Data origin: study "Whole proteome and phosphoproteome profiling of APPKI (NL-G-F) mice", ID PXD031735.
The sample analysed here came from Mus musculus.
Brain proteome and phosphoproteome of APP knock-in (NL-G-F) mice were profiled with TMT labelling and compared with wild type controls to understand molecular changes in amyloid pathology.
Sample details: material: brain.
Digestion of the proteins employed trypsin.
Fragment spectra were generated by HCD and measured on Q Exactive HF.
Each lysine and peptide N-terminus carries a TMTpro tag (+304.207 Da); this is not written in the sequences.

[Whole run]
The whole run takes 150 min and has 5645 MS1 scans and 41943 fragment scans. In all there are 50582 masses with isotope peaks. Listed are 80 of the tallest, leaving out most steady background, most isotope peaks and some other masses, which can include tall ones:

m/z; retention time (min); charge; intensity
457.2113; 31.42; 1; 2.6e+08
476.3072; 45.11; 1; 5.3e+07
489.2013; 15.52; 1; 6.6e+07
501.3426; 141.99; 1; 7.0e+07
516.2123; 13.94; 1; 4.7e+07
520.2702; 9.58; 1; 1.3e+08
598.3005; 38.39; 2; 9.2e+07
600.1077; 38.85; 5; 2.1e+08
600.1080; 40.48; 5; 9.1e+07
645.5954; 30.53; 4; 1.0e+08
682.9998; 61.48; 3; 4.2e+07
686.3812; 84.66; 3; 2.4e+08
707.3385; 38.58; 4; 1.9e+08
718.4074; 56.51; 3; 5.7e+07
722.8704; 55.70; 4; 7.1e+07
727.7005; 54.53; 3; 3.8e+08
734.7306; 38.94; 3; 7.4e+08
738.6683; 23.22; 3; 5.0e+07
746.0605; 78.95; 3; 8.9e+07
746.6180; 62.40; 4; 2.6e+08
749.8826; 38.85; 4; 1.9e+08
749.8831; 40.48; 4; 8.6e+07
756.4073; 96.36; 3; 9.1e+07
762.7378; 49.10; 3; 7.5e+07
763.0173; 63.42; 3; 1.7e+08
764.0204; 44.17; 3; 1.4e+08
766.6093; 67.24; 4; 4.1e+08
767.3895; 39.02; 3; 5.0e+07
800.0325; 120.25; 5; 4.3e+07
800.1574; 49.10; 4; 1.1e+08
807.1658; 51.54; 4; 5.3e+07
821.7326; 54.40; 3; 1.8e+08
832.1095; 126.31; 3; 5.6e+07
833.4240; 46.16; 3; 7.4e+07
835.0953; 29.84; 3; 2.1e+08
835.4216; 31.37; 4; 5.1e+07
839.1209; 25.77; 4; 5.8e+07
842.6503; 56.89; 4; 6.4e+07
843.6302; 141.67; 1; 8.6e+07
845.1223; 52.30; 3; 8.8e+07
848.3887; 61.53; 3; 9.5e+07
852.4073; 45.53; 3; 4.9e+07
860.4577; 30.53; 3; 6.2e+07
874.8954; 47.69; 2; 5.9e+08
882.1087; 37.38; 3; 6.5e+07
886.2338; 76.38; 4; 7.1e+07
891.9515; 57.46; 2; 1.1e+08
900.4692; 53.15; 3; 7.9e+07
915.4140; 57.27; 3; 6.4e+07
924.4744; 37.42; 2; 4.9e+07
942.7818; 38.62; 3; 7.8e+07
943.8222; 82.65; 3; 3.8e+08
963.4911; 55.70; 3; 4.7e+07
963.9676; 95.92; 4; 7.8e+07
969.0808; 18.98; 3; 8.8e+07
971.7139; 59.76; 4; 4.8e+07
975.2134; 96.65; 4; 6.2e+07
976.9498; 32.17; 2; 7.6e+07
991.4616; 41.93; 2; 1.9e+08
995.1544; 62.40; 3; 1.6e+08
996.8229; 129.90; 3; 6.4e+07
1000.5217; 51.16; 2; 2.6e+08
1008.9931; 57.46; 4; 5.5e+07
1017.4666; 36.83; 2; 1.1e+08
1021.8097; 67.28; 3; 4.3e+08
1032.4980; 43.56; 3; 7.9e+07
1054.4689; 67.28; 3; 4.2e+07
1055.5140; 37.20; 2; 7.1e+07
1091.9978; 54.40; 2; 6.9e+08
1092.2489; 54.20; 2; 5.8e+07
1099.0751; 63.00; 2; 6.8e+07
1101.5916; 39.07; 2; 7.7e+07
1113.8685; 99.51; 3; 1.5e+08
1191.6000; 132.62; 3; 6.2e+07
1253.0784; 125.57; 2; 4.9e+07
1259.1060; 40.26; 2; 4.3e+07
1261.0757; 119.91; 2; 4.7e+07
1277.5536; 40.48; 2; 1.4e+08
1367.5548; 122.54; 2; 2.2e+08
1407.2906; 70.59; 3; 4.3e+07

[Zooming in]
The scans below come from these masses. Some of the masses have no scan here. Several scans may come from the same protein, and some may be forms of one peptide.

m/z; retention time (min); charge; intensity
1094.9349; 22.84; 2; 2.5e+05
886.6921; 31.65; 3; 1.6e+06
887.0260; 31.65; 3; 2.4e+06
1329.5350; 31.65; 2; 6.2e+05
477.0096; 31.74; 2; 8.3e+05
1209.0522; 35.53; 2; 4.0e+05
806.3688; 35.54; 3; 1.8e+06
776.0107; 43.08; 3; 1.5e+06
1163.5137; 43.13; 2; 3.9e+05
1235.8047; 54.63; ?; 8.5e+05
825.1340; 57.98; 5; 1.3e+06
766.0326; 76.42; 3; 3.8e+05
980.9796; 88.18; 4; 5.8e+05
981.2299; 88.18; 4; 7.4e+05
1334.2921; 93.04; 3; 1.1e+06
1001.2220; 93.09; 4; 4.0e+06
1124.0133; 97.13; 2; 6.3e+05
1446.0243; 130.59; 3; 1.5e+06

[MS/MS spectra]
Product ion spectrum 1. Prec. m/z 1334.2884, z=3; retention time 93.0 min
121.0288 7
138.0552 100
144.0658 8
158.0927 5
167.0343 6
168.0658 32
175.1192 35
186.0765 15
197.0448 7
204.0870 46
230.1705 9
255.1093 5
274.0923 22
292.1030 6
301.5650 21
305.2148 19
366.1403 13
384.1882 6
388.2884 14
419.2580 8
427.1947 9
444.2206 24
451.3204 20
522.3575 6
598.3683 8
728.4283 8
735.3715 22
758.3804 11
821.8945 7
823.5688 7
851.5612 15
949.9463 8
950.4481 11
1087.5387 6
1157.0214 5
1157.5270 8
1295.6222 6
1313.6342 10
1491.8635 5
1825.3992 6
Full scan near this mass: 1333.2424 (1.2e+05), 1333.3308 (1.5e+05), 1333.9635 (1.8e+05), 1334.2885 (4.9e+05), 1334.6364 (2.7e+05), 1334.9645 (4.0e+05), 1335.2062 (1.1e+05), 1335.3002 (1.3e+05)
Interpretation: NKPSVLEDS(+79.97)S(+79.97)FEGAEGDRPEVTESINPGDR via the M+1 peak - medium, 65%; or NKPS(+79.97)VLEDS(+79.97)SFEGAEGDRPEVTESINPGDR via the M+1 peak - very low, 15%; or NKPS(+79.97)VLEDSS(+79.97)FEGAEGDRPEVTESINPGDR via the M+1 peak - very low, 10%
Protein: Lysosomal-trafficking regulator (Lyst, P97412)
Labelled peaks (top candidate):
- 158.0927: y1-NH3
- 175.1192: y1
- 305.2148: tag ion
- 419.2580: b1
- 427.1947: y4-NH3
- 444.2206: y4
- 735.3715: y13++
- 758.3804: y7
- 823.5688: a2
- 851.5612: b2
- 949.9463: y18++
- 950.4481: y18++ isotope
- 1087.5387: y10
- 1295.6222: y12-H2O
- 1313.6342: y12
- 1491.8635: b8

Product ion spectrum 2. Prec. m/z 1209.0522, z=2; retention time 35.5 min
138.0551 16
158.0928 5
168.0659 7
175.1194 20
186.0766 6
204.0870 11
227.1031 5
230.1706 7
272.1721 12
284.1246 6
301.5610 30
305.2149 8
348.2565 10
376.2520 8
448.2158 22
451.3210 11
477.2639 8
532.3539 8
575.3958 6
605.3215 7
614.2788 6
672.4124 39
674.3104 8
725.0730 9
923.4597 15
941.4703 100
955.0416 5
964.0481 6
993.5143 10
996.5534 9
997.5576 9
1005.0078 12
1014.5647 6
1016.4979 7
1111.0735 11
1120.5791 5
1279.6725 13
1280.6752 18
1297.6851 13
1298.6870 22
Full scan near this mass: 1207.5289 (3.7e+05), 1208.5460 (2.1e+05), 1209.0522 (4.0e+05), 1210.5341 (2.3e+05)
Interpretation: ARAS(+79.97)PSAS(+79.97)PADPGLPEGSER via the M+1 peak - low, 55%; or ARAS(+79.97)PS(+79.97)ASPADPGLPEGSER via the M+1 peak - very low, 25%; or ARASPS(+79.97)AS(+79.97)PADPGLPEGSER via the M+1 peak - very low, 5%
Protein: Regulator of G-protein signaling 20 (Rgs20, Q9QZB1)
Labelled peaks (top candidate):
- 158.0928: y1-NH3
- 175.1194: y1
- 227.1031: internal PE
- 284.1246: internal PAD
- 305.2149: tag ion
- 348.2565: a1
- 376.2520: b1
- 448.2158: y4
- 532.3539: b2
- 575.3958: a3
- 672.4124: b4-H3PO4
- 674.3104: y6
- 923.4597: y9-H2O
- 941.4703: y9

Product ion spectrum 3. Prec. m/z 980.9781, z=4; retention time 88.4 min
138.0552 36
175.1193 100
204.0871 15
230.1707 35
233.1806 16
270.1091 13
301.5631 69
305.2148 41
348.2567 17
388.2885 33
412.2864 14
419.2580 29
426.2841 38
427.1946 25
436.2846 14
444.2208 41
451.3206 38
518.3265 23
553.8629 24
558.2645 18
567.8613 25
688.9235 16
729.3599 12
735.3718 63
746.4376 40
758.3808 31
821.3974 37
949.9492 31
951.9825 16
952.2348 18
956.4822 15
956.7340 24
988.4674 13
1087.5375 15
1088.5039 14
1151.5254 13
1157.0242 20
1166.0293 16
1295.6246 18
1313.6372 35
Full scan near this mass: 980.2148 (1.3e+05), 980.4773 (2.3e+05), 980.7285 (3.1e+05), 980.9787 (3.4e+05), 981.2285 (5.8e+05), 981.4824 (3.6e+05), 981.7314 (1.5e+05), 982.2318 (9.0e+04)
Interpretation: NKPSVLEDSS(+79.97)FEGAEGDRPEVTESINPGDR via the M+1 peak - low, 55%; or NKPSVLEDS(+79.97)SFEGAEGDRPEVTESINPGDR via the M+1 peak - low, 45%
Protein: Lysosomal-trafficking regulator (Lyst, P97412)
Labelled peaks (top candidate):
- 175.1193: y1
- 270.1091: internal PGD
- 305.2148: tag ion
- 419.2580: b1
- 426.2841: b2++
- 427.1946: y4-NH3
- 444.2208: y4
- 518.3265: b4++
- 558.2645: y5
- 567.8613: b5++
- 688.9235: b7++
- 735.3718: y13++
- 746.4376: b8++
- 758.3808: y7
- 821.3974: y15++
- 949.9492: y18++
- 988.4674: y9
- 1087.5375: y10
- 1166.0293: y22-H3PO4++
- 1295.6246: y12-H2O
- 1313.6372: y12

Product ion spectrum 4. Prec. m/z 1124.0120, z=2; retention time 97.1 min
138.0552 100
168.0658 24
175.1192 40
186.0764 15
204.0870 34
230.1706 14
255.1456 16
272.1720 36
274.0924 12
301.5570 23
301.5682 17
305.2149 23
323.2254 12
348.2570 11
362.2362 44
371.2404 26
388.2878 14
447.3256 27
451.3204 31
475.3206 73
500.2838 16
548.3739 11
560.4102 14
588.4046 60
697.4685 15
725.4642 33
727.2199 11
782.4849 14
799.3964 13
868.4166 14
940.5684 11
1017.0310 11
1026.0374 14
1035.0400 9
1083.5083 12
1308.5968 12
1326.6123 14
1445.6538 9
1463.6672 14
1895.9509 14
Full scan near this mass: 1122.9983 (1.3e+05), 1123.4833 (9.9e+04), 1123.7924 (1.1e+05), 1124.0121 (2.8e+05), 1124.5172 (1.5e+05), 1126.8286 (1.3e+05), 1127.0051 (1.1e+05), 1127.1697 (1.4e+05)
Interpretation: GLLHGWS(+79.97)QSS(+79.97)TEEVPR - very low, 30%; or GLLHGWS(+79.97)QSST(+79.97)EEVPR - very low, 25%; or GLLHGWSQS(+79.97)S(+79.97)TEEVPR - very low, 20%; or GLLHGWSQS(+79.97)ST(+79.97)EEVPR - very low, 15%
Protein: Sorbin and SH3 domain-containing protein 2 (Sorbs2, Q3UTJ2)
Labelled peaks (top candidate):
- 175.1192: y1
- 255.1456: y2-NH3
- 272.1720: y2
- 305.2149: tag ion
- 362.2362: b1
- 371.2404: y3
- 447.3256: a2
- 475.3206: b2
- 500.2838: y4
- 560.4102: a3
- 588.4046: b3
- 697.4685: a4
- 725.4642: b4
- 782.4849: b5
- 799.3964: y7-H3PO4

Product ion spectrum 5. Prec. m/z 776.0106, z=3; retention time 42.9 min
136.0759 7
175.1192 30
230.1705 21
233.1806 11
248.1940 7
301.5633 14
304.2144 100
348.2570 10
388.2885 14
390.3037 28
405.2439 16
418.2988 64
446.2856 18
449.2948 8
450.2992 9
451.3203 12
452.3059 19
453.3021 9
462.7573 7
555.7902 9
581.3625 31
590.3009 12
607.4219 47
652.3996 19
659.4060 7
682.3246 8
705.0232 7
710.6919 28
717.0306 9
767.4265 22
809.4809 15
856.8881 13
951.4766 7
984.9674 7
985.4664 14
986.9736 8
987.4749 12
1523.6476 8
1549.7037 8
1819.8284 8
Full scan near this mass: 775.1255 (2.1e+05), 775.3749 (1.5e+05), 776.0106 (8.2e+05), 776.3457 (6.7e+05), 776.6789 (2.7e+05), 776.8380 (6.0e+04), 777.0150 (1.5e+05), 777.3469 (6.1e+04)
Interpretation: LYADS(+79.97)DS(+79.97)GEDSDKR - high, 99%
Protein: Kinesin-like protein KIF1C (Kif1c, O35071)
Labelled peaks:
- 136.0759: Imm-Y
- 175.1192: y1
- 304.2144: y2++
- 390.3037: a1
- 405.2439: y4++
- 418.2988: b1
- 462.7573: y5++
- 555.7902: y7++
- 581.3625: b2
- 590.3009: y8-H3PO4++
- 607.4219: y2
- 652.3996: b3
- 767.4265: b4
- 809.4809: y4
- 951.4766: b6-H3PO4

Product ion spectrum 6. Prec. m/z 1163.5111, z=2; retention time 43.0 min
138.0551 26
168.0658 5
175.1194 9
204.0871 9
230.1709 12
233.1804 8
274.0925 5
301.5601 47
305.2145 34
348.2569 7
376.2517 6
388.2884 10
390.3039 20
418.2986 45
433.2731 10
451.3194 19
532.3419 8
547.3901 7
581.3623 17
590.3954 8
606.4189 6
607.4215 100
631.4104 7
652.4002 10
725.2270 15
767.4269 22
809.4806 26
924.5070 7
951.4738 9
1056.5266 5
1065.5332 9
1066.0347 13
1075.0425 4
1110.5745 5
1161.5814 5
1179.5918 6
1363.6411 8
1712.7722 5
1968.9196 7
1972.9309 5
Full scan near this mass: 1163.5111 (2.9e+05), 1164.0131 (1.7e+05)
Same neutral mass as scan 5, at another charge and at about the same time. The peaks in common include that scan's b1, b2, b3, b4, y1, y2 and y4.
Interpretation: LYADS(+79.97)DS(+79.97)GEDSDKR - high, 99%
Protein: Kinesin-like protein KIF1C (Kif1c, O35071)
Labelled peaks:
- 175.1194: y1
- 305.2145: tag ion
- 390.3039: a1
- 418.2986: b1
- 581.3623: b2
- 590.3954: y2-NH3
- 607.4215: y2
- 652.4002: b3
- 767.4269: b4
- 809.4806: y4
- 924.5070: y5
- 951.4738: b6-H3PO4
- 1110.5745: y7
- 1179.5918: y8-H3PO4

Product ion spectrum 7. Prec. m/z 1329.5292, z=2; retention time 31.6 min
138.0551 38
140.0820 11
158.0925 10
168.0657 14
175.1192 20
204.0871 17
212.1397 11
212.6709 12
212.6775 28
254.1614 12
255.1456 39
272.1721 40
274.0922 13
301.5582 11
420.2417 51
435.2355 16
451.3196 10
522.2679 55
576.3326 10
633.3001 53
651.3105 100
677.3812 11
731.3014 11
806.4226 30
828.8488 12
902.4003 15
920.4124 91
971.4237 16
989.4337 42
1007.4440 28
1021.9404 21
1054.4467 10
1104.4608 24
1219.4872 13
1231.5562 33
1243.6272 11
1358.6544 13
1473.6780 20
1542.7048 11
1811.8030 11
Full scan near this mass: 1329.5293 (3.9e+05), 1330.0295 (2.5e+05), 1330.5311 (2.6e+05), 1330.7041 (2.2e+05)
Interpretation: DVGTEPRS(+79.97)DDDS(+79.97)PGDESYPR - high, 99%
Protein: Lysosomal-trafficking regulator (Lyst, P97412)
Labelled peaks:
- 158.0925: y1-NH3
- 175.1192: y1
- 254.1614: y2-H2O
- 255.1456: y2-NH3
- 272.1721: y2
- 420.2417: b1
- 435.2355: y3
- 522.2679: y4
- 576.3326: b3
- 633.3001: y5-H2O
- 651.3105: y5
- 677.3812: b4
- 806.4226: b5
- 902.4003: y8-H2O
- 920.4124: y8
- 989.4337: y9-H3PO4
- 1104.4608: y10-H3PO4
- 1219.4872: y11-H3PO4
- 1243.6272: b9-H3PO4
- 1358.6544: b10-H3PO4
- 1473.6780: b11-H3PO4

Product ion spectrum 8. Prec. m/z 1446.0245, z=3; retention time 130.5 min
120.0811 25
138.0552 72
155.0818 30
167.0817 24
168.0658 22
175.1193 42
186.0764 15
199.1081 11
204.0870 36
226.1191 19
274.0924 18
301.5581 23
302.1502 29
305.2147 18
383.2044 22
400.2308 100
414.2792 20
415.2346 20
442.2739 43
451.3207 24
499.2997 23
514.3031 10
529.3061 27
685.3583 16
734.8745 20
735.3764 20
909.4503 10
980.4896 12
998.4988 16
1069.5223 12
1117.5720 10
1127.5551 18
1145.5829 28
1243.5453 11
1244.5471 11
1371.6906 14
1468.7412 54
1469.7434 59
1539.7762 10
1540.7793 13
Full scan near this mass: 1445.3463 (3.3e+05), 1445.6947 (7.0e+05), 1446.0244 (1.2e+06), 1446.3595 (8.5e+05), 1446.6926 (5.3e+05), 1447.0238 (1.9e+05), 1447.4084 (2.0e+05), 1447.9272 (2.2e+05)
Interpretation: HSSS(+79.97)GGQAFPSPGFLVIS(+79.97)PSAFTAAPPEGTSSSNIVPQR via the M+2 peak - very low, 20%; or HSS(+79.97)SGGQAFPSPGFLVIS(+79.97)PSAFTAAPPEGTSSSNIVPQR via the M+2 peak - very low, 20%; or HSSS(+79.97)GGQAFPS(+79.97)PGFLVISPSAFTAAPPEGTSSSNIVPQR via the M+2 peak - very low, 15%; or HSS(+79.97)SGGQAFPS(+79.97)PGFLVISPSAFTAAPPEGTSSSNIVPQR via the M+2 peak - very low, 10%
Protein: Lysosomal-trafficking regulator (Lyst, P97412), if the peptide is right
Labelled peaks (top candidate):
- 120.0811: Imm-F
- 155.0818: internal PG
- 175.1193: y1
- 226.1191: internal PQ
- 302.1502: internal PGF
- 305.2147: tag ion
- 383.2044: y3-NH3
- 400.2308: y3
- 414.2792: a1
- 415.2346: internal PGFL
- 442.2739: b1
- 499.2997: y4
- 514.3031: internal PGFLV
- 529.3061: b2
- 685.3583: b4-H3PO4
- 734.8745: y14++
- 735.3764: y14++ isotope
- 998.4988: b8-H3PO4
- 1145.5829: y11
- 1243.5453: b9
- 1244.5471: b9 isotope
- 1371.6906: y13
- 1468.7412: y14
- 1469.7434: y14 isotope
- 1539.7762: y15
- 1540.7793: y15 isotope

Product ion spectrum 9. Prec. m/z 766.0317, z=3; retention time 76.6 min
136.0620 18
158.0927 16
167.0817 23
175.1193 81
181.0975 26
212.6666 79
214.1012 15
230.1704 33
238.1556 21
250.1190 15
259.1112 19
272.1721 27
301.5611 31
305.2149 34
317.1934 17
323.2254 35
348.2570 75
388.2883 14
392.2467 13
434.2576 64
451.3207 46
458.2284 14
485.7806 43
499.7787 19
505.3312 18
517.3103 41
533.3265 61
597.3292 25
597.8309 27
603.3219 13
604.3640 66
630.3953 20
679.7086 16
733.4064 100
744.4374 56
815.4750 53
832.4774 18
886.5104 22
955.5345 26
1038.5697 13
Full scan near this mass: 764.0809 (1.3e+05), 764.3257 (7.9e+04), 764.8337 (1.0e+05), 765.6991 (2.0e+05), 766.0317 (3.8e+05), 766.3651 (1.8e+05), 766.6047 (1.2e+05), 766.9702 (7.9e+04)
Interpretation: EVAEVS(+79.97)PM(+15.99)S(+79.97)AANISIAAR - fairly high, 90%
Protein: Voltage-dependent N-type calcium channel subunit alpha-1B (Cacna1b, O55017)
Labelled peaks:
- 158.0927: y1-NH3
- 175.1193: y1
- 305.2149: tag ion
- 317.1934: y3
- 434.2576: b1
- 505.3312: a2
- 517.3103: y5
- 533.3265: b2
- 604.3640: b3
- 630.3953: y6
- 733.4064: b4
- 744.4374: y7
- 815.4750: y8
- 832.4774: b5
- 886.5104: y9
- 955.5345: y10-H3PO4

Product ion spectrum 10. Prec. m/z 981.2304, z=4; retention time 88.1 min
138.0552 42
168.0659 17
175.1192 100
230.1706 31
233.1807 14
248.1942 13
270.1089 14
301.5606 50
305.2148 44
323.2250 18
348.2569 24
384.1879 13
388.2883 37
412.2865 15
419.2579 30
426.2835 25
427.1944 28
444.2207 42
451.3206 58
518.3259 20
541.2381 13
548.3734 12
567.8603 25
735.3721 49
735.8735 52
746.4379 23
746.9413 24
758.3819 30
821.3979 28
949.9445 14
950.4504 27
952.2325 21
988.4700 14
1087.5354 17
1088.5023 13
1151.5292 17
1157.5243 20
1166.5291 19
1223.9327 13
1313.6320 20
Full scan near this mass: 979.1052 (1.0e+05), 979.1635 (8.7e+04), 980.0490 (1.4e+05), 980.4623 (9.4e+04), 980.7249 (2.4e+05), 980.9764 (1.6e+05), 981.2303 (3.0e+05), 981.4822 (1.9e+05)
Interpretation: NKPSVLEDS(+79.97)SFEGAEGDRPEVTESINPGDR via the M+2 peak - low, 50%; or NKPSVLEDSS(+79.97)FEGAEGDRPEVTESINPGDR via the M+2 peak - low, 40%
Protein: Lysosomal-trafficking regulator (Lyst, P97412)
Labelled peaks (top candidate):
- 175.1192: y1
- 270.1089: internal PGD
- 305.2148: tag ion
- 419.2579: b1
- 426.2835: b2++
- 427.1944: y4-NH3
- 444.2207: y4
- 518.3259: b4++
- 541.2381: y5-NH3
- 567.8603: b5++
- 735.3721: y13++
- 735.8735: y13++ isotope
- 746.4379: b8++
- 746.9413: b8++ isotope
- 758.3819: y7
- 821.3979: y15++
- 949.9445: y18++
- 950.4504: y18++ isotope
- 988.4700: y9
- 1087.5354: y10
- 1313.6320: y12

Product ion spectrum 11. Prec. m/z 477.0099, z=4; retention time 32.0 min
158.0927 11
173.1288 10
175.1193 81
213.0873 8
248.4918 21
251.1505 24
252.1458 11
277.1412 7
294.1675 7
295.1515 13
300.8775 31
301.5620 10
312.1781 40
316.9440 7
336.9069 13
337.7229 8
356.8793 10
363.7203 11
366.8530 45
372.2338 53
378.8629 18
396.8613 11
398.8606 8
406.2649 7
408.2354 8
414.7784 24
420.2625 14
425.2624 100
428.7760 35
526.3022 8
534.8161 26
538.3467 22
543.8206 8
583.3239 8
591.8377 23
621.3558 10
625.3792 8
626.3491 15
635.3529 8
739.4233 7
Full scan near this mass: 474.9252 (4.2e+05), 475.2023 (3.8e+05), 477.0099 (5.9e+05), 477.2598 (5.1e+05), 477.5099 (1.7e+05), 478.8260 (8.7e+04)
Interpretation: RRGS(+79.97)LPDNSILHR - high, 99%
Protein: Sorbin and SH3 domain-containing protein 2 (Sorbs2, Q3UTJ2)
Labelled peaks:
- 158.0927: y1-NH3
- 175.1193: y1
- 213.0873: internal PD
- 251.1505: internal LH
- 294.1675: y2-H2O
- 295.1515: y2-NH3
- 312.1781: y2
- 337.7229: b3++
- 372.2338: b4-H3PO4++
- 408.2354: y3-NH3
- 425.2624: y3
- 428.7760: b5-H3PO4++
- 534.8161: b7-H3PO4++
- 538.3467: y4
- 591.8377: b8-H3PO4++
- 625.3792: y5
- 635.3529: b9-H3PO4++
- 739.4233: y6

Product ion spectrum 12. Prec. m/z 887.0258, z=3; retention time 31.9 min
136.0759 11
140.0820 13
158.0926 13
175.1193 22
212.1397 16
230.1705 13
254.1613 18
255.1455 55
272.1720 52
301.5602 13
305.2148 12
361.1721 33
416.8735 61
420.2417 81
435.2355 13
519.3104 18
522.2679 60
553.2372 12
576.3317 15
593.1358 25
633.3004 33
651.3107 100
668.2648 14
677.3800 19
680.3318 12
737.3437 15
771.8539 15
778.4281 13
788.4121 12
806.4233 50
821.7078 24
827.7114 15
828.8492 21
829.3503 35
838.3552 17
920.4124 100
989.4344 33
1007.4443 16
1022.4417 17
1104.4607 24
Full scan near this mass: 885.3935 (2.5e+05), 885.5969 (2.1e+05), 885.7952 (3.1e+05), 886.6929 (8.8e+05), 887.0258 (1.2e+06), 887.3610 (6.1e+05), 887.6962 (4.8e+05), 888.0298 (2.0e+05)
Interpretation: DVGTEPRS(+79.97)DDDS(+79.97)PGDESYPR via the M+1 peak - high, 99%
Protein: Lysosomal-trafficking regulator (Lyst, P97412)
Labelled peaks:
- 136.0759: Imm-Y
- 158.0926: y1-NH3
- 175.1193: y1
- 254.1613: y2-H2O
- 255.1455: y2-NH3
- 272.1720: y2
- 305.2148: tag ion
- 420.2417: b1
- 435.2355: y3
- 519.3104: b2
- 522.2679: y4
- 576.3317: b3
- 633.3004: y5-H2O
- 651.3107: y5
- 677.3800: b4
- 737.3437: b11-H3PO4++
- 778.4281: a5
- 788.4121: b5-H2O
- 806.4233: b5
- 920.4124: y8
- 989.4344: y9-H3PO4
- 1104.4607: y10-H3PO4

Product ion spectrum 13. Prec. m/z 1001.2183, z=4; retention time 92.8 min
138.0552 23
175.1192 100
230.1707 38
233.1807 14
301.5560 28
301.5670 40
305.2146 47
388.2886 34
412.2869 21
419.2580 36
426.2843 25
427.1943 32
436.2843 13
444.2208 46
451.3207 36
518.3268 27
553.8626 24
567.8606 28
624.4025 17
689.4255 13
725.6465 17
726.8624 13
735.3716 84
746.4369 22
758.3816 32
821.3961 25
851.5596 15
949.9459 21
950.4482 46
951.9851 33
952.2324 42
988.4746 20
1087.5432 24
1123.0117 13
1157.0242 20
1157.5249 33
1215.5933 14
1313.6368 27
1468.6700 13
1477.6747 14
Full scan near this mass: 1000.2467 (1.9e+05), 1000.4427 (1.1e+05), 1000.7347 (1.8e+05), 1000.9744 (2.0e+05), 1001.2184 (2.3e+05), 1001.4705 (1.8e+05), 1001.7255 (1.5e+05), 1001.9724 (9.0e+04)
Interpretation: NKPSVLEDS(+79.97)S(+79.97)FEGAEGDRPEVTESINPGDR via the M+2 peak - high, 98%
Protein: Lysosomal-trafficking regulator (Lyst, P97412)
Labelled peaks:
- 175.1192: y1
- 305.2146: tag ion
- 419.2580: b1
- 426.2843: b2++
- 427.1943: y4-NH3
- 444.2208: y4
- 518.3268: b4++
- 567.8606: b5++
- 624.4025: b6++
- 726.8624: y13-NH3++
- 735.3716: y13++
- 746.4369: b8++
- 758.3816: y7
- 821.3961: y15++
- 851.5596: b2
- 949.9459: y18++
- 950.4482: y18++ isotope
- 988.4746: y9
- 1087.5432: y10
- 1313.6368: y12

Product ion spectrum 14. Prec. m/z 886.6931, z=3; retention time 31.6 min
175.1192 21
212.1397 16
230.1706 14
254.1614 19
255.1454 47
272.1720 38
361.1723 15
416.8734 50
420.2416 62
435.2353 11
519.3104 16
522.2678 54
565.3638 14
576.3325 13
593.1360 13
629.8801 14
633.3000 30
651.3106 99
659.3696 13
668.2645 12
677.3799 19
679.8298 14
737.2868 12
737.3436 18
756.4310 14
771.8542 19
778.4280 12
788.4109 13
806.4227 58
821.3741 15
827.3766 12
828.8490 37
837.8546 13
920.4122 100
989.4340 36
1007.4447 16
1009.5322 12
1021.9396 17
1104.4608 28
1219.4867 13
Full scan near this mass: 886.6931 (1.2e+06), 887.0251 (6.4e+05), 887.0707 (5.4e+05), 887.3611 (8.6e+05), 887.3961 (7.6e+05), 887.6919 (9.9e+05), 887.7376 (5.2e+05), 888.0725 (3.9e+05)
Same neutral mass as scan 7, in a different charge state and at about the same time. Shared peaks include that scan's b4, b5, y1, y2, y3, y4, y5 and y8.
Interpretation: DVGTEPRS(+79.97)DDDS(+79.97)PGDESYPR - high, 98%
Protein: Lysosomal-trafficking regulator (Lyst, P97412)
Labelled peaks:
- 175.1192: y1
- 254.1614: y2-H2O
- 255.1454: y2-NH3
- 272.1720: y2
- 420.2416: b1
- 435.2353: y3
- 519.3104: b2
- 522.2678: y4
- 576.3325: b3
- 633.3000: y5-H2O
- 651.3106: y5
- 659.3696: b4-H2O
- 677.3799: b4
- 679.8298: b10-H3PO4++
- 737.3436: b11-H3PO4++
- 778.4280: a5
- 788.4109: b5-H2O
- 806.4227: b5
- 920.4122: y8
- 989.4340: y9-H3PO4
- 1104.4608: y10-H3PO4
- 1219.4867: y11-H3PO4

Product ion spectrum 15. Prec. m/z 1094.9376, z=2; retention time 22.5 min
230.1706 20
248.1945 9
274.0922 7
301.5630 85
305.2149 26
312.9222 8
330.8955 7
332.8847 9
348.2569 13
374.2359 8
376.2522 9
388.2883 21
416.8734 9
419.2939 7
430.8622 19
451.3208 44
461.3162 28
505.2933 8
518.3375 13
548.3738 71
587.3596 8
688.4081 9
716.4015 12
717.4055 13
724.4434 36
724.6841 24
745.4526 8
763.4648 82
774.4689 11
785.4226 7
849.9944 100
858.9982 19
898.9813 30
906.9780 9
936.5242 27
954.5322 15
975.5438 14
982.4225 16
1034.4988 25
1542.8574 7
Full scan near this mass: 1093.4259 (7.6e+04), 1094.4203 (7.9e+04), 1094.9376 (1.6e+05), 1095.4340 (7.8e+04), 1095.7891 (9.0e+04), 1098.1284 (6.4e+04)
Interpretation: none found

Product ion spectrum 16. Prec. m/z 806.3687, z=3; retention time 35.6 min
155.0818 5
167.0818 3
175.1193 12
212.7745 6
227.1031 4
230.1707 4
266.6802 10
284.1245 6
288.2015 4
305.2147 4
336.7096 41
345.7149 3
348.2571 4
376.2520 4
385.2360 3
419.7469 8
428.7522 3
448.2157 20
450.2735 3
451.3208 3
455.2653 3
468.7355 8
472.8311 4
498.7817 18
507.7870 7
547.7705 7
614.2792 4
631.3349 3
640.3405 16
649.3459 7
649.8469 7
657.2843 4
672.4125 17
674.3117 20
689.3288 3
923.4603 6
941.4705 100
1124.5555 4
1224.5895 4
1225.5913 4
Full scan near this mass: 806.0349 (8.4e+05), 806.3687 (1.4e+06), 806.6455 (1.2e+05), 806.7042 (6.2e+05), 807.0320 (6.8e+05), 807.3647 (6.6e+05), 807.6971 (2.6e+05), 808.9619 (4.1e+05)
Interpretation: ARAS(+79.97)PSAS(+79.97)PADPGLPEGSER via the M+1 peak - medium, 70%; or ARAS(+79.97)PS(+79.97)ASPADPGLPEGSER via the M+1 peak - very low, 30%
Protein: Regulator of G-protein signaling 20 (Rgs20, Q9QZB1)
Labelled peaks (top candidate):
- 155.0818: internal PG
- 175.1193: y1
- 227.1031: internal PE
- 266.6802: b2++
- 284.1245: internal PAD
- 305.2147: tag ion
- 336.7096: b4-H3PO4++
- 348.2571: a1
- 376.2520: b1
- 385.2360: b5-H3PO4++
- 428.7522: b6-H3PO4++
- 448.2157: y4
- 468.7355: b6-H2O++
- 547.7705: b8-H3PO4++
- 657.2843: y6-NH3
- 672.4125: b4-H3PO4
- 674.3117: y6
- 689.3288: b11-H3PO4++
- 923.4603: y9-H2O
- 941.4705: y9
- 1224.5895: y12
- 1225.5913: y12 isotope

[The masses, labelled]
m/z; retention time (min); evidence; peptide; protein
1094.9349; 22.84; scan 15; not assigned; -
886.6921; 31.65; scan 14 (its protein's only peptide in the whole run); DVGTEPRS(+79.97)DDDS(+79.97)PGDESYPR; Lyst (rests on one peptide)
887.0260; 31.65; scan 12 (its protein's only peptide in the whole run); DVGTEPRS(+79.97)DDDS(+79.97)PGDESYPR via the M+1 peak; Lyst (rests on one peptide)
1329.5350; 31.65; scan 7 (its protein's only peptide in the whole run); DVGTEPRS(+79.97)DDDS(+79.97)PGDESYPR; Lyst (rests on one peptide)
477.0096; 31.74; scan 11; RRGS(+79.97)LPDNSILHR; Sorbs2
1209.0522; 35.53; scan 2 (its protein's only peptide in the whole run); ARAS(+79.97)PSAS(+79.97)PADPGLPEGSER via the M+1 peak (site uncertain); Rgs20 (rests on one peptide)
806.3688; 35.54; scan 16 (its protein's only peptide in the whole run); ARAS(+79.97)PSAS(+79.97)PADPGLPEGSER via the M+1 peak (site uncertain); Rgs20 (rests on one peptide)
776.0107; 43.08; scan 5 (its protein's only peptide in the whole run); LYADS(+79.97)DS(+79.97)GEDSDKR; Kif1c (rests on one peptide)
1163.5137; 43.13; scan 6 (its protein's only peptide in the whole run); LYADS(+79.97)DS(+79.97)GEDSDKR; Kif1c (rests on one peptide)
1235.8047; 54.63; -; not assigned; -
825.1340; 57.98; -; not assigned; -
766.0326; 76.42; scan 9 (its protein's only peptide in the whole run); EVAEVS(+79.97)PM(+15.99)S(+79.97)AANISIAAR; Cacna1b (rests on one peptide)
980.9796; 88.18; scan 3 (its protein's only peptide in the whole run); NKPSVLEDSS(+79.97)FEGAEGDRPEVTESINPGDR via the M+1 peak (site uncertain); Lyst (rests on one peptide)
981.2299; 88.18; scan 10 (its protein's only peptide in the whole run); NKPSVLEDS(+79.97)SFEGAEGDRPEVTESINPGDR via the M+2 peak (site uncertain); Lyst (rests on one peptide)
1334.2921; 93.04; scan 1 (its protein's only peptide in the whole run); NKPSVLEDS(+79.97)S(+79.97)FEGAEGDRPEVTESINPGDR via the M+1 peak (site uncertain); Lyst (rests on one peptide)
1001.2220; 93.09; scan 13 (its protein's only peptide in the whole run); NKPSVLEDS(+79.97)S(+79.97)FEGAEGDRPEVTESINPGDR via the M+2 peak; Lyst (rests on one peptide)
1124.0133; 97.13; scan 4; GLLHGWS(+79.97)QSS(+79.97)TEEVPR (site uncertain); Sorbs2
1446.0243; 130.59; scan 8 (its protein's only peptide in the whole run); HSSS(+79.97)GGQAFPSPGFLVIS(+79.97)PSAFTAAPPEGTSSSNIVPQR via the M+2 peak (only a guess); Lyst, if the peptide is right (rests on one peptide)

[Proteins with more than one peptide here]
- Scans 1, 3, 7, 10, 12, 13 and 14: 2 peptides of Lysosomal-trafficking regulator (Lyst, P97412). These scans cover residues 1495-1524 and 2196-2215 of its 3788 residues. Scan 8 may belong here too.
- Scans 4 and 11: 2 peptides of Sorbin and SH3 domain-containing protein 2 (Sorbs2, Q3UTJ2). These scans cover residues 568-583 and 826-838 of its 1180 residues.